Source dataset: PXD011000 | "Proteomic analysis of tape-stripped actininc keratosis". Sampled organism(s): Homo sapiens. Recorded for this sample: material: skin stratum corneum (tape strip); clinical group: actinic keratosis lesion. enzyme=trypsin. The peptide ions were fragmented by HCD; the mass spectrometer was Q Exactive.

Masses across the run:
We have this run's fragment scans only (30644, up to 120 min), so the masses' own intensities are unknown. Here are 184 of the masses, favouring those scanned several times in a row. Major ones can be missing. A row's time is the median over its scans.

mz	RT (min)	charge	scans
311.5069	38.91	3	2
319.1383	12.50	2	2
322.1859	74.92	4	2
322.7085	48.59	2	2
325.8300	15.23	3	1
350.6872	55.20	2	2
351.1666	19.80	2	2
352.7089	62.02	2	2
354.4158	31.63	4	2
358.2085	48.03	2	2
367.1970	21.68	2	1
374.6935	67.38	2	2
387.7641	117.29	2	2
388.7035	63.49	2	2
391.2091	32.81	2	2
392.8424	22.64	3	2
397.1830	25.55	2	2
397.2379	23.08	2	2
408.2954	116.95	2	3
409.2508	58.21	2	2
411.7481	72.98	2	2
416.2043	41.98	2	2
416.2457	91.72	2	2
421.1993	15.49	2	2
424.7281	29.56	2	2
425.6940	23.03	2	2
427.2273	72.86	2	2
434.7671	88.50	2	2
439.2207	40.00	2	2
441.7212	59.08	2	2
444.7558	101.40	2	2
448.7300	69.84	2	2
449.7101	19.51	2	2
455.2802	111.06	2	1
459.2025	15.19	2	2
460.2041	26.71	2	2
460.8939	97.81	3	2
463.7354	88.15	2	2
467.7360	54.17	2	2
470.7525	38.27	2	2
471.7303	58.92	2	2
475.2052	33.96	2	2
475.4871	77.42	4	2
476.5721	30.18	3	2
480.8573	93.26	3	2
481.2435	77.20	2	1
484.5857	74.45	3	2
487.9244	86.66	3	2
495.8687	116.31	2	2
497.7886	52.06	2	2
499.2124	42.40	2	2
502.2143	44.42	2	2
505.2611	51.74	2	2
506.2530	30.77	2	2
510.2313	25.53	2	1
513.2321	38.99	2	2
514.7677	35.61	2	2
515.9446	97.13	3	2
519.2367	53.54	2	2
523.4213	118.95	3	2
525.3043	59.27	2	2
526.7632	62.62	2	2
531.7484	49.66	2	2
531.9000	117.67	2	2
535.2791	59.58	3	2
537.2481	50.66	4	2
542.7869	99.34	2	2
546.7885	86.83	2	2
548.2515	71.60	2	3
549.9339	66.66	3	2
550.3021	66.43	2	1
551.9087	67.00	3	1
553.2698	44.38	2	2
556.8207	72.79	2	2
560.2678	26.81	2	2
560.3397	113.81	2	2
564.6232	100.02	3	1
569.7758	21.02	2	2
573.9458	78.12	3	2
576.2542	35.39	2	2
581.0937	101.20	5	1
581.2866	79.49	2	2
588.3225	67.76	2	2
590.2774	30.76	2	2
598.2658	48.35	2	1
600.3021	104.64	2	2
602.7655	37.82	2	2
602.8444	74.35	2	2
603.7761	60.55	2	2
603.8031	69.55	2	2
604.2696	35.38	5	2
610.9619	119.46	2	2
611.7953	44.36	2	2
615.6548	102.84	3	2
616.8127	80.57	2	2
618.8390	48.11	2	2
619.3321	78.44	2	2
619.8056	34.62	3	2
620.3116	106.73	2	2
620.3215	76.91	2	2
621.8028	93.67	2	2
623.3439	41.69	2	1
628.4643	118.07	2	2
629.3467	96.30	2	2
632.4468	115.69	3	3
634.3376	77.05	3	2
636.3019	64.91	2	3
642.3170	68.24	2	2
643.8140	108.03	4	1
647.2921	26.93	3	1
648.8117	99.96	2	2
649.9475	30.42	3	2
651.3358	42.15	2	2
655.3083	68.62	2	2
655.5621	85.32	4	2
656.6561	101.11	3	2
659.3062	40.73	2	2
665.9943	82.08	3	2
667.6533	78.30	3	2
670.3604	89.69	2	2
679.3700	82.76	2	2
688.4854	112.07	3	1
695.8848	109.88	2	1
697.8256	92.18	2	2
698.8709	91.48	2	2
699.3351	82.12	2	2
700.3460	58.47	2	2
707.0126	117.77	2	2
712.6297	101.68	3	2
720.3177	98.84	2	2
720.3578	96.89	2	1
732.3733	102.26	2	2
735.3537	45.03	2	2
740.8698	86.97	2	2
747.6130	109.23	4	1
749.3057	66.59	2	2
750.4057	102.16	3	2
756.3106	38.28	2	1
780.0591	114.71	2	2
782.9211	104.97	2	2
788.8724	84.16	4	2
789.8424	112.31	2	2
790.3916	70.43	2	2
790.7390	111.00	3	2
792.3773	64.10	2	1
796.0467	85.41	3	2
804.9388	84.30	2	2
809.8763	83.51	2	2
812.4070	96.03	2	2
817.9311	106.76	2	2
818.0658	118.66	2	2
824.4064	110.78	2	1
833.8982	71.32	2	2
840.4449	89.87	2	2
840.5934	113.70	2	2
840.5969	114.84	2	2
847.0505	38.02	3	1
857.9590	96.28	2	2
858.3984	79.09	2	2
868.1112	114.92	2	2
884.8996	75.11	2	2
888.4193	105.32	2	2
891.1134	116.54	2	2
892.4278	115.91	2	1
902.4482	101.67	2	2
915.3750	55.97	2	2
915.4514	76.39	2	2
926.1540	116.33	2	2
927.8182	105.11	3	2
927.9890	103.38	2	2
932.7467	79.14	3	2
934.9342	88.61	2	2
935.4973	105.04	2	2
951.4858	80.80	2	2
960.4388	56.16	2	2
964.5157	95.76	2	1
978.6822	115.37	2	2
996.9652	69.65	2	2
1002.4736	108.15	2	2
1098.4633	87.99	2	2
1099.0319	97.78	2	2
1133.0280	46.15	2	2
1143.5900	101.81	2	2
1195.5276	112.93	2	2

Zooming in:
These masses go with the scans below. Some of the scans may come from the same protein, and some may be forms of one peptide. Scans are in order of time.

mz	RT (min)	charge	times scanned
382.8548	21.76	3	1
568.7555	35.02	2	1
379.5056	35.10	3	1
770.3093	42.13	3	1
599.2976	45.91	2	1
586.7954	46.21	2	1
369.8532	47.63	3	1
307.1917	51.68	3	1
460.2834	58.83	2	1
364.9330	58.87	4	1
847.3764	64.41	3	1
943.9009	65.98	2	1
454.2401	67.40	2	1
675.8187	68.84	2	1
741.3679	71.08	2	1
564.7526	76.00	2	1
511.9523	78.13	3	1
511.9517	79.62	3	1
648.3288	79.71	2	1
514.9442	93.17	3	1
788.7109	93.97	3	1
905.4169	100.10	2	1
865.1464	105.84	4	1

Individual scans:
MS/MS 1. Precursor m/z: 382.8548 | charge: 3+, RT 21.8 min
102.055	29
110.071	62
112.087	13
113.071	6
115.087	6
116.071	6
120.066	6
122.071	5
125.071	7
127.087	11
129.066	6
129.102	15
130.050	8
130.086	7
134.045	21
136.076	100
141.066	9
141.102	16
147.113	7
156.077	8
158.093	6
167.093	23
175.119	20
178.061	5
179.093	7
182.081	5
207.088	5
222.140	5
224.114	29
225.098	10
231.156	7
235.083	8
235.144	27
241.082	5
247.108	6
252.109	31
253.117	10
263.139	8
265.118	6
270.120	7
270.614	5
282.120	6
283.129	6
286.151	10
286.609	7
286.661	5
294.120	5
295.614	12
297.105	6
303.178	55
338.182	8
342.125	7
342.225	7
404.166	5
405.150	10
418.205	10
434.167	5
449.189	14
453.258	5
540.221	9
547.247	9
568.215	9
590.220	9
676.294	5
Identified fragments:
175.119	y(1)
303.178	y(2)
418.205	y(3)
547.247	y(4)
676.294	y(5)
342.225	b(2)
158.093	y(1)-NH3
286.151	y(2)-NH3
453.258	b(3)-H2O
102.055	imm E
112.087	imm R-NH3
Best hit: [+57.0215]-RKEEEDQR [65%]

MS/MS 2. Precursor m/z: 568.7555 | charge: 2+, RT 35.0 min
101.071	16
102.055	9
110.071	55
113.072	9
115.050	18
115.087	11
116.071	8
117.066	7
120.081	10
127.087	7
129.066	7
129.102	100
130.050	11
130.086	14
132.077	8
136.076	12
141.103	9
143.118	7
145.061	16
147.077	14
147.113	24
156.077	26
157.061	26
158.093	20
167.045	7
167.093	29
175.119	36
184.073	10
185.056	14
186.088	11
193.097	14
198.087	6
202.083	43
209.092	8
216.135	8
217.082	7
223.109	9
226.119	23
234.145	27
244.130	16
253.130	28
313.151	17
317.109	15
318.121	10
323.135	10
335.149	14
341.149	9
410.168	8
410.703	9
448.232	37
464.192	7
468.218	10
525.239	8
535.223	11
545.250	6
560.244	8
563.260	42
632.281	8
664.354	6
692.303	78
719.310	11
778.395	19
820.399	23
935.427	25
Identified fragments:
175.119	y(1)
335.149	y(2)
448.232	y(3)
563.260	y(4)
692.303	y(5)
820.399	y(6)
410.703	y(6)^2
935.427	y(7)
468.218	y(7)^2
525.239	y(8)^2
202.083	b(2)
317.109	b(3)
223.109	b(4)^2
158.093	y(1)-NH3
318.121	y(2)-NH3
545.250	y(4)-H2O
184.073	b(2)-H2O
185.056	b(2)-NH3
560.244	precursor-NH3^2
102.055	imm E
Best hit: SNDKEDLC[+57.0215]R [99%]

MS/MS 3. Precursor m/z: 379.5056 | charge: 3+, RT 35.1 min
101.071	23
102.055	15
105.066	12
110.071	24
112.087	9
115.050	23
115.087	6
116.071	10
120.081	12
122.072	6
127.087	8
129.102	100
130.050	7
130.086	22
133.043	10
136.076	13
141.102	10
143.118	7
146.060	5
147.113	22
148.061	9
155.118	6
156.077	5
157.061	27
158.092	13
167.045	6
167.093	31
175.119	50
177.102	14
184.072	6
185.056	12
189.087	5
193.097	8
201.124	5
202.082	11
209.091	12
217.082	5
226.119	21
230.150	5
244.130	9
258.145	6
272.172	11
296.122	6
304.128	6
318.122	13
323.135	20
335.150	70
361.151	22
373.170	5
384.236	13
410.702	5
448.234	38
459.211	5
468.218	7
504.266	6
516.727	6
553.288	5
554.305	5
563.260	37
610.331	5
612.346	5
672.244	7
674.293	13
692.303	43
Same neutral mass as scan 2, at another charge and at about the same time. The peaks in common include that scan's b(2), y(1), y(2), y(3), y(4), y(5), y(6)^2 and y(7)^2.
Identified fragments:
175.119	y(1)
335.150	y(2)
448.234	y(3)
563.260	y(4)
692.303	y(5)
410.702	y(6)^2
468.218	y(7)^2
202.082	b(2)
158.092	y(1)-NH3
318.122	y(2)-NH3
674.293	y(5)-H2O
459.211	y(7)-H2O^2
516.727	y(8)-NH3^2
184.072	b(2)-H2O
185.056	b(2)-NH3
672.244	b(6)-NH3
373.170	DKE internal
102.055	imm E
112.087	imm R-NH3
133.043	imm C(cam)
Best hit: SNDKEDLC[+57.0215]R [99%]

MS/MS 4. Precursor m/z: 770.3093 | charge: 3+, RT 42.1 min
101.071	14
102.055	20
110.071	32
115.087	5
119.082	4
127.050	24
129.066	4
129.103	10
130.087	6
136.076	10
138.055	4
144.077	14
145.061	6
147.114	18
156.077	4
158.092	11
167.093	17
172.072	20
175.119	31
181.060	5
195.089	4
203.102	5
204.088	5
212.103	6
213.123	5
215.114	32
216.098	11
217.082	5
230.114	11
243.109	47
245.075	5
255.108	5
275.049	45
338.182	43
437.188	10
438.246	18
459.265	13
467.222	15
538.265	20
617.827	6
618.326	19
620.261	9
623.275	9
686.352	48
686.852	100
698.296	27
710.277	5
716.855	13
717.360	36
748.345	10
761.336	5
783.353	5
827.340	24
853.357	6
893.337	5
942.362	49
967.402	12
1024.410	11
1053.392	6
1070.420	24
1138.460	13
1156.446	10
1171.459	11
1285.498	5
Identified fragments:
175.119	y(1)
338.182	y(2)
467.222	y(3)
538.265	y(4)
698.296	y(5)
827.340	y(6)
942.362	y(7)
1070.420	y(8)
1171.459	y(9)
1285.498	y(10)
172.072	b(1)
243.109	b(2)
853.357	b(10)
967.402	b(12)
1024.410	b(13)
1138.460	b(14)
620.261	b(15)^2
158.092	y(1)-NH3
1053.392	y(8)-NH3
893.337	b(11)-NH3
144.077	a(1)
215.114	a(2)
127.050	GS-H2O internal
129.066	AG internal
145.061	GS internal
167.093	GH-CO internal
195.089	GH internal
212.103	TQ-H2O internal
216.098	NT internal
217.082	DE-CO internal
230.114	TQ internal
245.075	DE internal
101.071	imm Q
102.055	imm E
110.071	imm H
136.076	imm Y
Best hit: [+57.0215]-NAAGHGSSGGGGGNTQDEC[+57.0215]AEYR [90%]

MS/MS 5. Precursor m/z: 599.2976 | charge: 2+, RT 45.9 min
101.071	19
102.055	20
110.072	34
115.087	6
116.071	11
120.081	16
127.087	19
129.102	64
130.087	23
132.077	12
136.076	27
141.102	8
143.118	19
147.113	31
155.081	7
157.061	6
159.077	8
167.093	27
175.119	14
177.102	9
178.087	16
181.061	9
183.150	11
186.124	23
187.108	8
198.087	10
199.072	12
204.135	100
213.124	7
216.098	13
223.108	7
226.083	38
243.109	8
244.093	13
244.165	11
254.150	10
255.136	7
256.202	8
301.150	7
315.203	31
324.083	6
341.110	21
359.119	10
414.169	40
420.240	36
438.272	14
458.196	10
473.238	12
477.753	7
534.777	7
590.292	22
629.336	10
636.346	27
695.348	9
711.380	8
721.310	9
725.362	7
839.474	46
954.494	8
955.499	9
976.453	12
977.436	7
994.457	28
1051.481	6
Identified fragments:
147.113	y(1)
204.135	y(2)
473.238	y(5)
629.336	y(6)
839.474	y(8)
420.240	y(8)^2
954.494	y(9)
477.753	y(9)^2
534.777	y(10)^2
244.093	b(2)
359.119	b(3)
725.362	b(6)
994.457	b(9)
1051.481	b(10)
129.102	y(1)-H2O
130.087	y(1)-NH3
186.124	y(2)-H2O
187.108	y(2)-NH3
301.150	y(3)-H2O
226.083	b(2)-H2O
341.110	b(3)-H2O
976.453	b(9)-H2O
977.436	b(9)-NH3
102.055	a(1)
216.098	a(2)
590.292	precursor-H2O^2
127.087	GP-CO internal
155.081	GP internal
636.346	PIRGPD internal
955.499	y(9) isotope
Best hit: ENDPIRGPDGK [99%]

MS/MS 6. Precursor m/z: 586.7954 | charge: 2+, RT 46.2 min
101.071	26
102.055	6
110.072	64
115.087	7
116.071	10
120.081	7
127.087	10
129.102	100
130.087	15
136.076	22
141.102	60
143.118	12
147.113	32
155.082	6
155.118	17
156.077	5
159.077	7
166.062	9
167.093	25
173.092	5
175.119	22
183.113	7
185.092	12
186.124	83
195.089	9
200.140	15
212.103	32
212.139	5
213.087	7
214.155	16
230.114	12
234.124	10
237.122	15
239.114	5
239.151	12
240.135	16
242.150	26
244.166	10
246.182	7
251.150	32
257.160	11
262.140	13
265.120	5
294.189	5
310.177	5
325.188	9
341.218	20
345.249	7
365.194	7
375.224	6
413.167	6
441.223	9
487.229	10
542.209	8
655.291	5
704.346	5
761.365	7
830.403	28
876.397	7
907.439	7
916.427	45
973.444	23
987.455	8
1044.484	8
Identified fragments:
147.113	y(1)
262.140	y(2)
375.224	y(3)
704.346	y(6)
916.427	y(8)
987.455	y(9)
186.124	b(1)
257.160	b(2)
129.102	y(1)-H2O
130.087	y(1)-NH3
239.151	b(2)-H2O
240.135	b(2)-NH3
413.167	PDAE internal
542.209	PDAEE internal
655.291	PDAEEL internal
102.055	imm E
Best hit: [+57.0215]-KAPDAEELDK [30%]

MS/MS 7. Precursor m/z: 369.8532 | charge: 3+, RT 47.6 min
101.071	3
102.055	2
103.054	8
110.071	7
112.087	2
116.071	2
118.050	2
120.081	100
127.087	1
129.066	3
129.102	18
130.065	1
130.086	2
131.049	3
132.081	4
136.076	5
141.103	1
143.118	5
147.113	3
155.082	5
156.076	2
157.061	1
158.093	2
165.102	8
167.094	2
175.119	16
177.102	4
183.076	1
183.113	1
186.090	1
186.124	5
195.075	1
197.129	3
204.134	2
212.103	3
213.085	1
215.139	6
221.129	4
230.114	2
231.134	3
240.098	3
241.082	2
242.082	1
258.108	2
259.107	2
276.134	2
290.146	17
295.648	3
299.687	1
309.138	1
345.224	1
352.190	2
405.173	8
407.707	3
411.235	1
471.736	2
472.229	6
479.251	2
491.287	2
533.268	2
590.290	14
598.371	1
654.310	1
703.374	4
Identified fragments:
175.119	y(1)
290.146	y(2)
533.268	y(4)
590.290	y(5)
295.648	y(5)^2
276.134	b(2)
405.173	b(3)
703.374	b(6)
352.190	b(6)^2
158.093	y(1)-NH3
407.707	y(7)-H2O^2
471.736	y(8)-H2O^2
472.229	y(8)-NH3^2
259.107	b(2)-NH3
186.124	GK internal
230.114	QE-CO internal
240.098	QE-H2O internal
258.108	QE internal
101.071	imm Q
102.055	imm E
112.087	imm R-NH3
120.081	imm F
Best hit: FQEIGKDDR [99%]

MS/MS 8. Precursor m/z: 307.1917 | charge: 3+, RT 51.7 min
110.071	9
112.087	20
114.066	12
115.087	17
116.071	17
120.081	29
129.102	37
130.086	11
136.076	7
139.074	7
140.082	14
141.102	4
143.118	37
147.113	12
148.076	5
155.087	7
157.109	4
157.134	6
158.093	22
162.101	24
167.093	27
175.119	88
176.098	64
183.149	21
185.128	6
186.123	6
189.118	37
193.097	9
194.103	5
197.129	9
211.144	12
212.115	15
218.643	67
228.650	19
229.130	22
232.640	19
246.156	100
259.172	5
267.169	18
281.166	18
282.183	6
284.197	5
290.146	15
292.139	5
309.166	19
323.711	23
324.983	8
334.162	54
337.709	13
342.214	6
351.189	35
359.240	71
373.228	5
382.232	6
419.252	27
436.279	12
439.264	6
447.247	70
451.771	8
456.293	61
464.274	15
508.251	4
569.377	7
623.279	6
Identified fragments:
175.119	y(1)
246.156	y(2)
359.240	y(3)
456.293	y(4)
228.650	y(4)^2
569.377	y(5)
351.189	b(2)
176.098	b(2)^2
464.274	b(3)
232.640	b(3)^2
281.166	b(4)^2
337.709	b(5)^2
373.228	b(6)^2
157.109	y(1)-H2O
158.093	y(1)-NH3
229.130	y(2)-NH3
342.214	y(3)-NH3
439.264	y(4)-NH3
334.162	b(2)-NH3
447.247	b(3)-NH3
167.093	a(1)
436.279	a(3)
157.134	LA-CO internal
183.149	LP-CO internal
185.128	LA internal
211.144	LP internal
282.183	PLA internal
110.071	imm H
112.087	imm R-NH3
Best hit: [+57.0215]-HRLPLAR [75%]

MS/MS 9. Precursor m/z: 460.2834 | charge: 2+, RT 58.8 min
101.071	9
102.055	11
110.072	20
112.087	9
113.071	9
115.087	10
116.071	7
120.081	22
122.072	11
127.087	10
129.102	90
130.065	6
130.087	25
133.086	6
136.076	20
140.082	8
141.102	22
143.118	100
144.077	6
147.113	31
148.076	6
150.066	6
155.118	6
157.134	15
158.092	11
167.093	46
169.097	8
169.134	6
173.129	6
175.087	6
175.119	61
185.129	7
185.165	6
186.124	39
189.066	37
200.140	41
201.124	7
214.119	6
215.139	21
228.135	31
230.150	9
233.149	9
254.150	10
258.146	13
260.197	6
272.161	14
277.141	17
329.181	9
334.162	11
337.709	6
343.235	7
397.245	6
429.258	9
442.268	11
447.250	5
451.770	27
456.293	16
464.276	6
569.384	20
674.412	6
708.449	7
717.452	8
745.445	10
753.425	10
Identified fragments: none
Best hit: none found

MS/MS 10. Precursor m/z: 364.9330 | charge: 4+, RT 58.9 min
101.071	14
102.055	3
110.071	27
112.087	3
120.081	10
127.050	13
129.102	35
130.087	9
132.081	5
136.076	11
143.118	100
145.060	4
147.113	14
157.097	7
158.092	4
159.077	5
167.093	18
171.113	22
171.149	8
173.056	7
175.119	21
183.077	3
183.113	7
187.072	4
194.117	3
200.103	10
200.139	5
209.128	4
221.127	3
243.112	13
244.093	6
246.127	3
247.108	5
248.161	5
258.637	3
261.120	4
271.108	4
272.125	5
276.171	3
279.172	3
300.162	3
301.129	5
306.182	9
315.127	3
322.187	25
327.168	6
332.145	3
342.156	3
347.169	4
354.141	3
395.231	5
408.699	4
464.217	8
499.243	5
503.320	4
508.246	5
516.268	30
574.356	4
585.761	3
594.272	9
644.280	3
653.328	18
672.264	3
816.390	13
Identified fragments:
175.119	y(1)
322.187	y(2)
516.268	y(3)
258.637	y(3)^2
653.328	y(4)
327.168	y(4)^2
816.390	y(5)
408.699	y(5)^2
508.246	y(7)^2
594.272	y(9)^2
171.113	b(2)
158.092	y(1)-NH3
499.243	y(3)-NH3
464.217	y(6)-NH3^2
585.761	y(9)-NH3^2
143.118	a(2)
129.102	VG-CO internal
145.060	GD-CO internal
157.097	VG internal
159.077	DA-CO internal
173.056	GD internal
187.072	DA internal
200.103	AQ internal
244.093	GDA internal
272.125	VGD internal
301.129	YH internal
332.145	HH[+57.0215] internal
342.156	H[+57.0215]F internal
101.071	imm Q
110.071	imm H
112.087	imm R-NH3
120.081	imm F
136.076	imm Y
Best hit: AVVGDAQYHH[+57.0215]FR [90%]

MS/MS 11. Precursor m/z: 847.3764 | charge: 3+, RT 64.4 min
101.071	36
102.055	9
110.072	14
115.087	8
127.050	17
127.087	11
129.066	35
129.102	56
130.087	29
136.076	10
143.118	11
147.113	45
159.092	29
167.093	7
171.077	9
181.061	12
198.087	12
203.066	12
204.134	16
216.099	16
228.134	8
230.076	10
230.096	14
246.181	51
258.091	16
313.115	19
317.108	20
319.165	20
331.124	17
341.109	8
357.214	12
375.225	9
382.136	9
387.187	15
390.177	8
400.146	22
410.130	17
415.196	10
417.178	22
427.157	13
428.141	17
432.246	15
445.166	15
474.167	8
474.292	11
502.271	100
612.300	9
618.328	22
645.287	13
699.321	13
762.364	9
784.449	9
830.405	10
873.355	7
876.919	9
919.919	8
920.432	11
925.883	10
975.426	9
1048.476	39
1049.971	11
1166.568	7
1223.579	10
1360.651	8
Identified fragments:
147.113	y(1)
246.181	y(2)
375.225	y(3)
474.292	y(4)
1166.568	y(10)
1223.579	y(11)
612.300	y(11)^2
1360.651	y(12)
762.364	y(13)^2
919.919	y(16)^2
1048.476	y(18)^2
129.066	b(2)
216.099	b(3)
331.124	b(4)
445.166	b(5)
925.883	b(17)^2
129.102	y(1)-H2O
130.087	y(1)-NH3
357.214	y(3)-H2O
198.087	b(3)-H2O
313.115	b(4)-H2O
427.157	b(5)-H2O
428.141	b(5)-NH3
101.071	a(2)
203.066	SD internal
230.076	DN internal
230.096	PC[+57.0215]-CO internal
258.091	PC[+57.0215] internal
317.108	SDN internal
474.167	PC[+57.0215]SE internal
102.055	imm E
110.072	imm H
136.076	imm Y
Best hit: GASDNPC[+57.0215]SEVYHGPH[+57.0215]ANSEVEVK [65%]

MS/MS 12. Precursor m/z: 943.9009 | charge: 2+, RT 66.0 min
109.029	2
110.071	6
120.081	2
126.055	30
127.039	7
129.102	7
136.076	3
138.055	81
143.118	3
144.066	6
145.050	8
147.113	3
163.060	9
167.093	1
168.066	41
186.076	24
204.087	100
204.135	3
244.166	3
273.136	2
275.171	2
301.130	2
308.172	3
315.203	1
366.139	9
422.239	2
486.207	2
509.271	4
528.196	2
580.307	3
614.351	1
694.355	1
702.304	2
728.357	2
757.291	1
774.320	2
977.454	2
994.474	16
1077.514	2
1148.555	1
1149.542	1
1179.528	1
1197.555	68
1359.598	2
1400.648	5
Identified fragments:
147.113	y(1)
204.135	y(2)
275.171	y(3)
422.239	y(4)
509.271	y(5)
580.307	y(6)
694.355	y(7)
301.130	b(2)
486.207	b(4)
129.102	y(1)-H2O
702.304	b(6)-H2O
774.320	b(7)-NH3
273.136	a(2)
138.055	HexNAc fragment oxonium
144.066	HexNAc fragment oxonium
168.066	HexNAc-2H2O oxonium
186.076	HexNAc-H2O oxonium
204.087	HexNAc oxonium
366.139	HexHexNAc oxonium
528.196	Hex2HexNAc oxonium
994.474	Y0
1197.555	Y1
1400.648	Y2
120.081	imm F
Best hit: NWN[+892.3172]ASFAGK [90%]

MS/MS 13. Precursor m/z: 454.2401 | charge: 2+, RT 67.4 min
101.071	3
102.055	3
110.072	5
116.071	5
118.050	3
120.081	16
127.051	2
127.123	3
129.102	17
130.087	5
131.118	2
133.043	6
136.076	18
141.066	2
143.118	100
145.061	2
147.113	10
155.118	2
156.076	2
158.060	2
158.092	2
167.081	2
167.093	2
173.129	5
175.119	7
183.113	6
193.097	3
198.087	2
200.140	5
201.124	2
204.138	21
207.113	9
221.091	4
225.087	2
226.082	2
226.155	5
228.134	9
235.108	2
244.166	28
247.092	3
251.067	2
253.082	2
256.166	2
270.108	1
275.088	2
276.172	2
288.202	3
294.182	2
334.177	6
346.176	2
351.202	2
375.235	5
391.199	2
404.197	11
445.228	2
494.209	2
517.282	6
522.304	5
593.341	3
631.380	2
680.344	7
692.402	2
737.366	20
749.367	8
Identified fragments:
147.113	y(1)
244.166	y(2)
404.197	y(3)
517.282	y(4)
680.344	y(5)
737.366	y(6)
228.134	b(2)
391.199	b(3)
129.102	y(1)-H2O
130.087	y(1)-NH3
226.155	y(2)-H2O
143.118	a(1)
200.140	a(2)
193.097	GY-CO internal
221.091	GY internal
334.177	GYL internal
494.209	GYLC[+57.0215] internal
133.043	imm C(cam)
136.076	imm Y
Best hit: [+57.0215]-IGYLC[+57.0215]PK [85%]

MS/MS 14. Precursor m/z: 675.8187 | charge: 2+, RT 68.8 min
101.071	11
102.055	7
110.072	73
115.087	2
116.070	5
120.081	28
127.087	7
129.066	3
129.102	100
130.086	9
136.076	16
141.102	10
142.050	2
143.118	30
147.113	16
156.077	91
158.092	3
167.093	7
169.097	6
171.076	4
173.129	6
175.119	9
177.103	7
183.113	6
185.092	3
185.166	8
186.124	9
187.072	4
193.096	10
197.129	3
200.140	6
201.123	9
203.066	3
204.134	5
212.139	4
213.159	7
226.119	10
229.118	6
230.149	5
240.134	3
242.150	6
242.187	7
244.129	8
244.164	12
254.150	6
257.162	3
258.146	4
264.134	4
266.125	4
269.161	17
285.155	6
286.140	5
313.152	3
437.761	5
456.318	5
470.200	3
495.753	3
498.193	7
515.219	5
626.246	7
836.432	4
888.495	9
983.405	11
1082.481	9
Identified fragments:
156.077	y(1)
269.161	y(2)
495.753	y(8)^2
203.066	b(2)
498.193	b(5)
626.246	b(6)
983.405	b(9)
1082.481	b(10)
470.200	a(5)
101.071	imm Q
102.055	imm E
110.072	imm H
Best hit: SDSAHQIDEVLH [99%]

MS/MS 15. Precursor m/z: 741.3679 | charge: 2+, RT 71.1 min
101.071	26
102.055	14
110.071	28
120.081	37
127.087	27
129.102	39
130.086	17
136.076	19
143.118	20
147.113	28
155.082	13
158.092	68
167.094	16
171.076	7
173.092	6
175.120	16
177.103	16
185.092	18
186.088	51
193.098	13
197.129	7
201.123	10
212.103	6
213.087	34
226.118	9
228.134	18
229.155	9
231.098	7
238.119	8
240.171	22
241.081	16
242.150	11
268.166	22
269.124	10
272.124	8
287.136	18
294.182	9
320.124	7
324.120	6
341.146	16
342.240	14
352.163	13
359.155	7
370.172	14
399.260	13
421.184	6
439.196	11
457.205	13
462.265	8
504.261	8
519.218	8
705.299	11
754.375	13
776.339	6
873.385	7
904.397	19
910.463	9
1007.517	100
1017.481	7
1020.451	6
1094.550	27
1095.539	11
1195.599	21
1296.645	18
Identified fragments:
175.120	y(1)
462.265	y(4)
754.375	y(6)
910.463	y(8)
1007.517	y(9)
504.261	y(9)^2
1094.550	y(10)
1195.599	y(11)
1296.645	y(12)
186.088	b(2)
287.136	b(3)
269.124	b(3)-H2O
370.172	b(4)-H2O
457.205	b(5)-H2O
158.092	a(2)
102.055	imm E
136.076	imm Y
Best hit: [+57.0215]-GATTSPGVYELSSR [70%]

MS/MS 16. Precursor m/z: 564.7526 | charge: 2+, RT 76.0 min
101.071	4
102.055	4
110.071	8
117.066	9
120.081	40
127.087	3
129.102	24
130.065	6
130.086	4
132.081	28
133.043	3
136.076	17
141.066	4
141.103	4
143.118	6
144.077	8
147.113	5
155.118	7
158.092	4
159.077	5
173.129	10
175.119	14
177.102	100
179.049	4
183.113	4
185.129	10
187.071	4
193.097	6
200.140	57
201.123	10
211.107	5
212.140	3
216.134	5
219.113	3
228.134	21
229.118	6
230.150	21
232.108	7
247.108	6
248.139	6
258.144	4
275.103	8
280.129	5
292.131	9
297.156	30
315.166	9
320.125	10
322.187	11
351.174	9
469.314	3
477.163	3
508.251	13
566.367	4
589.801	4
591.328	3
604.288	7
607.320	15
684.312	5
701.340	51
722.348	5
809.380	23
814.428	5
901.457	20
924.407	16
Identified fragments:
175.119	y(1)
322.187	y(2)
508.251	y(4)
607.320	y(5)
722.348	y(6)
809.380	y(7)
924.407	y(8)
320.125	b(2)
158.092	y(1)-NH3
177.102	a(1)
292.131	a(2)
102.055	imm E
120.081	imm F
Best hit: [+57.0215]-FDSDVGEFR [85%]

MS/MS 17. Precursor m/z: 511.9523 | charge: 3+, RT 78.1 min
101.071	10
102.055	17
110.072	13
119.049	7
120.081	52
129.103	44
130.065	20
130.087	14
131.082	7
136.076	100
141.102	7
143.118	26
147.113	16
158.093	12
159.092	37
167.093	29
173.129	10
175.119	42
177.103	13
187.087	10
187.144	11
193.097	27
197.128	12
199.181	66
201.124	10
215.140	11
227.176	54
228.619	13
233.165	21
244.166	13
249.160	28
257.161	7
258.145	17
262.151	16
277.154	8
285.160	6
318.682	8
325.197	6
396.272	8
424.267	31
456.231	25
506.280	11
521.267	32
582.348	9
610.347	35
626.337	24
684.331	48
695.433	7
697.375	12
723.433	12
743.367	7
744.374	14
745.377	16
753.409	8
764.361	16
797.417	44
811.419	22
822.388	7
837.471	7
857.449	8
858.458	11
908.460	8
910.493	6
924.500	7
Identified fragments:
175.119	y(1)
262.151	y(2)
456.231	y(3)
228.619	y(3)^2
285.160	y(4)^2
626.337	y(5)
697.375	y(6)
811.419	y(7)
924.500	y(8)
325.197	b(3)
424.267	b(4)
610.347	b(5)
723.433	b(6)
837.471	b(7)
158.093	y(1)-NH3
396.272	a(4)
582.348	a(5)
695.433	a(6)
506.280	precursor-NH3^3
110.072	imm H
159.092	imm W
Best hit: RPAVWLNAGIH[+57.0215]SR [90%]

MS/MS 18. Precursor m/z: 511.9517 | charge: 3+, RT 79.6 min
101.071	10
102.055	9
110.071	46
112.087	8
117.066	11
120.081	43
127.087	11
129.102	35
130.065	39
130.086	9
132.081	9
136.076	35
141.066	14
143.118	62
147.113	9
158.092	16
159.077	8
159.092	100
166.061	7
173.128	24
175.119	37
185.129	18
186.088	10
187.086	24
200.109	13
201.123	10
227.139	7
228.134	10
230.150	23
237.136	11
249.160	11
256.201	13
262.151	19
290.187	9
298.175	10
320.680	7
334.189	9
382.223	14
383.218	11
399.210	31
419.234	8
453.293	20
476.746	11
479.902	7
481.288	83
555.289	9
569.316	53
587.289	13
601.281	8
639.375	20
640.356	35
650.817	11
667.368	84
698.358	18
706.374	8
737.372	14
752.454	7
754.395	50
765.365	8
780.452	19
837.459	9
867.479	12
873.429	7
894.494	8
Identified fragments:
175.119	y(1)
262.151	y(2)
399.210	y(3)
200.109	y(3)^2
569.316	y(5)
640.356	y(6)
320.680	y(6)^2
754.395	y(7)
867.479	y(8)
382.223	b(3)
481.288	b(4)
667.368	b(5)
334.189	b(5)^2
780.452	b(6)
894.494	b(7)
158.092	y(1)-NH3
737.372	y(7)-NH3
453.293	a(4)
639.375	a(5)
752.454	a(6)
186.088	NA internal
228.134	LN internal
110.071	imm H
112.087	imm R-NH3
159.092	imm W
Best hit: [+57.0215]-RPAVWLNAGIHSR [60%]

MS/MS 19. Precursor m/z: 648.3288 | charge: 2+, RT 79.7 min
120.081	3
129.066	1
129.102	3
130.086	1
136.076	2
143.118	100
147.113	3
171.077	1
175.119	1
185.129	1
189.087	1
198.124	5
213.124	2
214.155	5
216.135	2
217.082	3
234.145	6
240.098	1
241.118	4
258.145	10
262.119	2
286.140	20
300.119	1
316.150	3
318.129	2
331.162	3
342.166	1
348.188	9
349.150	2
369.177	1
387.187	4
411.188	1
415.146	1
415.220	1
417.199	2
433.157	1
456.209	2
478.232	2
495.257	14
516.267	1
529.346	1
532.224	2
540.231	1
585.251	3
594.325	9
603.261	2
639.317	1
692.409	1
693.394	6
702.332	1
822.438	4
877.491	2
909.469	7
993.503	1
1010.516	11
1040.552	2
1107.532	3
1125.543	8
Identified fragments:
147.113	y(1)
234.145	y(2)
348.188	y(3)
495.257	y(4)
594.325	y(5)
693.394	y(6)
822.438	y(7)
909.469	y(8)
1010.516	y(9)
1125.543	y(10)
286.140	b(2)
387.187	b(3)
603.261	b(5)
702.332	b(6)
129.102	y(1)-H2O
130.086	y(1)-NH3
216.135	y(2)-H2O
331.162	y(3)-NH3
478.232	y(4)-NH3
1107.532	y(10)-H2O
369.177	b(3)-H2O
456.209	b(4)-H2O
585.251	b(5)-H2O
143.118	a(1)
258.145	a(2)
639.317	precursor-H2O^2
171.077	TS-H2O internal
189.087	TS internal
217.082	DT internal
262.119	FN internal
300.119	TSE-H2O internal
316.150	SEV internal
318.129	TSE internal
349.150	FNS internal
415.220	SEVV internal
417.199	TSEV internal
433.157	DTSE internal
120.081	imm F
Best hit: [+57.0215]-LDTSEVVFNSK [85%]

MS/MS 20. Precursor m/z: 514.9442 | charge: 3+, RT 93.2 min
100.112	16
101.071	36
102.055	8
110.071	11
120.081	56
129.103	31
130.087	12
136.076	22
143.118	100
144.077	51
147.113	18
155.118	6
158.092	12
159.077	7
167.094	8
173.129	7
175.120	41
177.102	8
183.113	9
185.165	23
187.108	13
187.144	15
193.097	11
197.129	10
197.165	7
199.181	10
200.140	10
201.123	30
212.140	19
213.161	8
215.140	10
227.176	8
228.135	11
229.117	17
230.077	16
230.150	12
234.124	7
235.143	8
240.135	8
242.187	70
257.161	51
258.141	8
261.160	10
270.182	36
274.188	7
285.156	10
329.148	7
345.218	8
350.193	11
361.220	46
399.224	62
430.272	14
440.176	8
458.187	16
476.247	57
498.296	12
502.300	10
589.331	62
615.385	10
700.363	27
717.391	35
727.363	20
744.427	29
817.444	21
Identified fragments:
175.120	y(1)
274.188	y(2)
361.220	y(3)
476.247	y(4)
589.331	y(5)
717.391	y(6)
270.182	b(2)
399.224	b(3)
498.296	b(4)
727.363	b(7)
158.092	y(1)-NH3
257.161	y(2)-NH3
700.363	y(6)-NH3
350.193	y(6)-H2O^2
143.118	a(1)
242.187	a(2)
187.108	SV internal
200.140	VQ-CO internal
201.123	VE-CO internal
228.135	VQ internal
229.117	VE internal
230.077	GGD internal
329.148	VGGD internal
101.071	imm Q
102.055	imm E
Best hit: [+57.0215]-LVEVGGDVQLDSVR [70%]

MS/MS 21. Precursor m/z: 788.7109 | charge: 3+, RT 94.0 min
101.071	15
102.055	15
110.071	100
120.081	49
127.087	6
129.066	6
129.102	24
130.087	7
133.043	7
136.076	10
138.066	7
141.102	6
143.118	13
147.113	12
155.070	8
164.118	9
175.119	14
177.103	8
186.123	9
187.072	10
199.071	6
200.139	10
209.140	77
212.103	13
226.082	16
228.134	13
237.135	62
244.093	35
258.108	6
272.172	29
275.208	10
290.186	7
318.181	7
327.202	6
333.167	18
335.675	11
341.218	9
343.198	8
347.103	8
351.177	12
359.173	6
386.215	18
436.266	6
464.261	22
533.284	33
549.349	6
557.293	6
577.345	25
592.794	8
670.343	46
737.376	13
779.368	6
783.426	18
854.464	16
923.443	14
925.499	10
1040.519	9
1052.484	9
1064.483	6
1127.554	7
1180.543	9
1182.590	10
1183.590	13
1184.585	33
Identified fragments:
175.119	y(1)
272.172	y(2)
386.215	y(3)
533.284	y(4)
670.343	y(5)
335.675	y(5)^2
783.426	y(6)
854.464	y(7)
925.499	y(8)
1040.519	y(9)
1127.554	y(10)
1184.585	y(11)
592.794	y(11)^2
237.135	b(2)
351.177	b(3)
464.261	b(4)
577.345	b(5)
737.376	b(6)
923.443	b(8)
1052.484	b(9)
1180.543	b(10)
333.167	b(3)-H2O
209.140	a(2)
436.266	a(4)
549.349	a(5)
187.072	GE internal
200.139	NL-CO internal
212.103	NP internal
228.134	NL internal
258.108	EQ internal
327.202	VNL internal
341.218	NLL internal
347.103	C[+57.0215]GE internal
359.173	FNP internal
101.071	imm Q
102.055	imm E
110.071	imm H
120.081	imm F
133.043	imm C(cam)
Best hit: HVNLLC[+57.0215]GEEQGSDAALHFNPR [99%]

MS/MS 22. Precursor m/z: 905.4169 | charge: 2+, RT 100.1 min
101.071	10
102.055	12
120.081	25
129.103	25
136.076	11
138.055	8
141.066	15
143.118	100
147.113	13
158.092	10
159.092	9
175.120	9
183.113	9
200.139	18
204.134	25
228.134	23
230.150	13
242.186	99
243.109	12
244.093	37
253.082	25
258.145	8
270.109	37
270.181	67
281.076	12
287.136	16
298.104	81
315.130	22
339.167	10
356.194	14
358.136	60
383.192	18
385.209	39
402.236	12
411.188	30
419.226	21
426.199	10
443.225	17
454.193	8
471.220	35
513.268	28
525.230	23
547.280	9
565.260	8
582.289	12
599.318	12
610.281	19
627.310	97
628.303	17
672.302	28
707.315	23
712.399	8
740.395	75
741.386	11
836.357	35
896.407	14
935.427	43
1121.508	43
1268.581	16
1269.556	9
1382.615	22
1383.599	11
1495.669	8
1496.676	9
Identified fragments:
147.113	y(1)
204.134	y(2)
419.226	y(4)
547.280	y(5)
707.315	y(6)
836.357	y(7)
935.427	y(8)
1121.508	y(9)
1268.581	y(10)
1382.615	y(11)
315.130	b(2)
129.103	y(1)-H2O
298.104	b(2)-NH3
411.188	b(3)-NH3
525.230	b(4)-NH3
672.302	b(5)-NH3
101.071	a(1)
287.136	a(2)
896.407	precursor-H2O^2
102.055	imm E
120.081	imm F
159.092	imm W
Best hit: QE[+57.0215]INFWVEC[+57.0215]QSQGK [55%]; else [+57.0215]-QEINFWVEC[+57.0215]QSQGK [15%]
The peaks do not settle the modification site.

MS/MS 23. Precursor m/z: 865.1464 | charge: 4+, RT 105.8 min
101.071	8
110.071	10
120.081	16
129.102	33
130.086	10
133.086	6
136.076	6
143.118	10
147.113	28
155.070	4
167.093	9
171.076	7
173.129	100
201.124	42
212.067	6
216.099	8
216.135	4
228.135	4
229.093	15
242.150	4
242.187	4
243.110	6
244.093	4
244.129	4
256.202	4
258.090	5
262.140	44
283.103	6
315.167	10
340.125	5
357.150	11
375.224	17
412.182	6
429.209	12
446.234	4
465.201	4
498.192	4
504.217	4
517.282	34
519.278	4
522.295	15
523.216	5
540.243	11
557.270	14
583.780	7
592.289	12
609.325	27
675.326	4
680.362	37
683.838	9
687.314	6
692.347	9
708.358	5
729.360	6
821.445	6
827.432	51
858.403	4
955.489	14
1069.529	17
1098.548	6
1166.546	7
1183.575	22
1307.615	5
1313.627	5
Identified fragments: none
Best hit: not identified

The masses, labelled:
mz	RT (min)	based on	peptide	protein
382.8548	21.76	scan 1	[+57.0215]-RKEEEDQR (uncertain)	SPINK5, if the peptide is right
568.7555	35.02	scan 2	SNDKEDLC[+57.0215]R	SPINK5
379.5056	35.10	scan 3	SNDKEDLC[+57.0215]R	SPINK5
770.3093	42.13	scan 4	[+57.0215]-NAAGHGSSGGGGGNTQDEC[+57.0215]AEYR	SPINK5
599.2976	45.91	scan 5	ENDPIRGPDGK	SPINK5
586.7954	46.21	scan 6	[+57.0215]-KAPDAEELDK (only a guess)	CPA4, if the peptide is right
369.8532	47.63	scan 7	FQEIGKDDR	SERPINB12
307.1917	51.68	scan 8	[+57.0215]-HRLPLAR (uncertain)	LGALS7, if the peptide is right
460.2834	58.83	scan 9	not assigned	-
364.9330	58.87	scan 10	AVVGDAQYHH[+57.0215]FR	LGALS7
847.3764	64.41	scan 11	GASDNPC[+57.0215]SEVYHGPH[+57.0215]ANSEVEVK (uncertain)	CPA4, if the peptide is right
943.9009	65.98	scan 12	NWN[+892.3172]ASFAGK	CPA4
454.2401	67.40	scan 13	[+57.0215]-IGYLC[+57.0215]PK	SPINK5
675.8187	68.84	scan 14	SDSAHQIDEVLH	SERPINB12
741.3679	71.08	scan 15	[+57.0215]-GATTSPGVYELSSR (uncertain)	FCGBP, if the peptide is right
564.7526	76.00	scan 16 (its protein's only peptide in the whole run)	[+57.0215]-FDSDVGEFR	HLA-DPB1 (or a close relative) (rests on one peptide)
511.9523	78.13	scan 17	RPAVWLNAGIH[+57.0215]SR	CPA4
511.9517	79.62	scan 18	[+57.0215]-RPAVWLNAGIHSR (uncertain)	CPA4, if the peptide is right
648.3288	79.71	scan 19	[+57.0215]-LDTSEVVFNSK	LGALS7
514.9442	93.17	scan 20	[+57.0215]-LVEVGGDVQLDSVR (uncertain)	LGALS7, if the peptide is right
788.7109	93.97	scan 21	HVNLLC[+57.0215]GEEQGSDAALHFNPR	LGALS7
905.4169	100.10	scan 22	QE[+57.0215]INFWVEC[+57.0215]QSQGK (uncertain)	SERPINB12, if the peptide is right
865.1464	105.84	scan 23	not assigned	-

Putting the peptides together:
- Scans 2, 3, 4, 5 and 13: 4 peptides of Serine protease inhibitor Kazal-type 5 (SPINK5, Q9NQ38). These scans cover residues 314-324, 689-711, 842-850 and 1002-1008 of its 1064 residues. Scan 1 may belong here too.
- Scans 7 and 14: 2 peptides of Serpin B12 (SERPINB12, Q96P63). These scans cover residues 16-24 and 48-59 of its 405 residues. Scan 22 may belong here too.
- Scans 10, 19 and 21: 3 peptides of Galectin-7 (LGALS7, P47929). These scans cover residues 34-65 and 100-111 of its 136 residues. Scans 8 and 20 may belong here too.
- Scans 12 and 17: 2 peptides of Carboxypeptidase A4 (CPA4, Q9UI42). These scans cover residues 171-183 and 258-266 of its 421 residues. Scans 6, 11 and 18 may belong here too.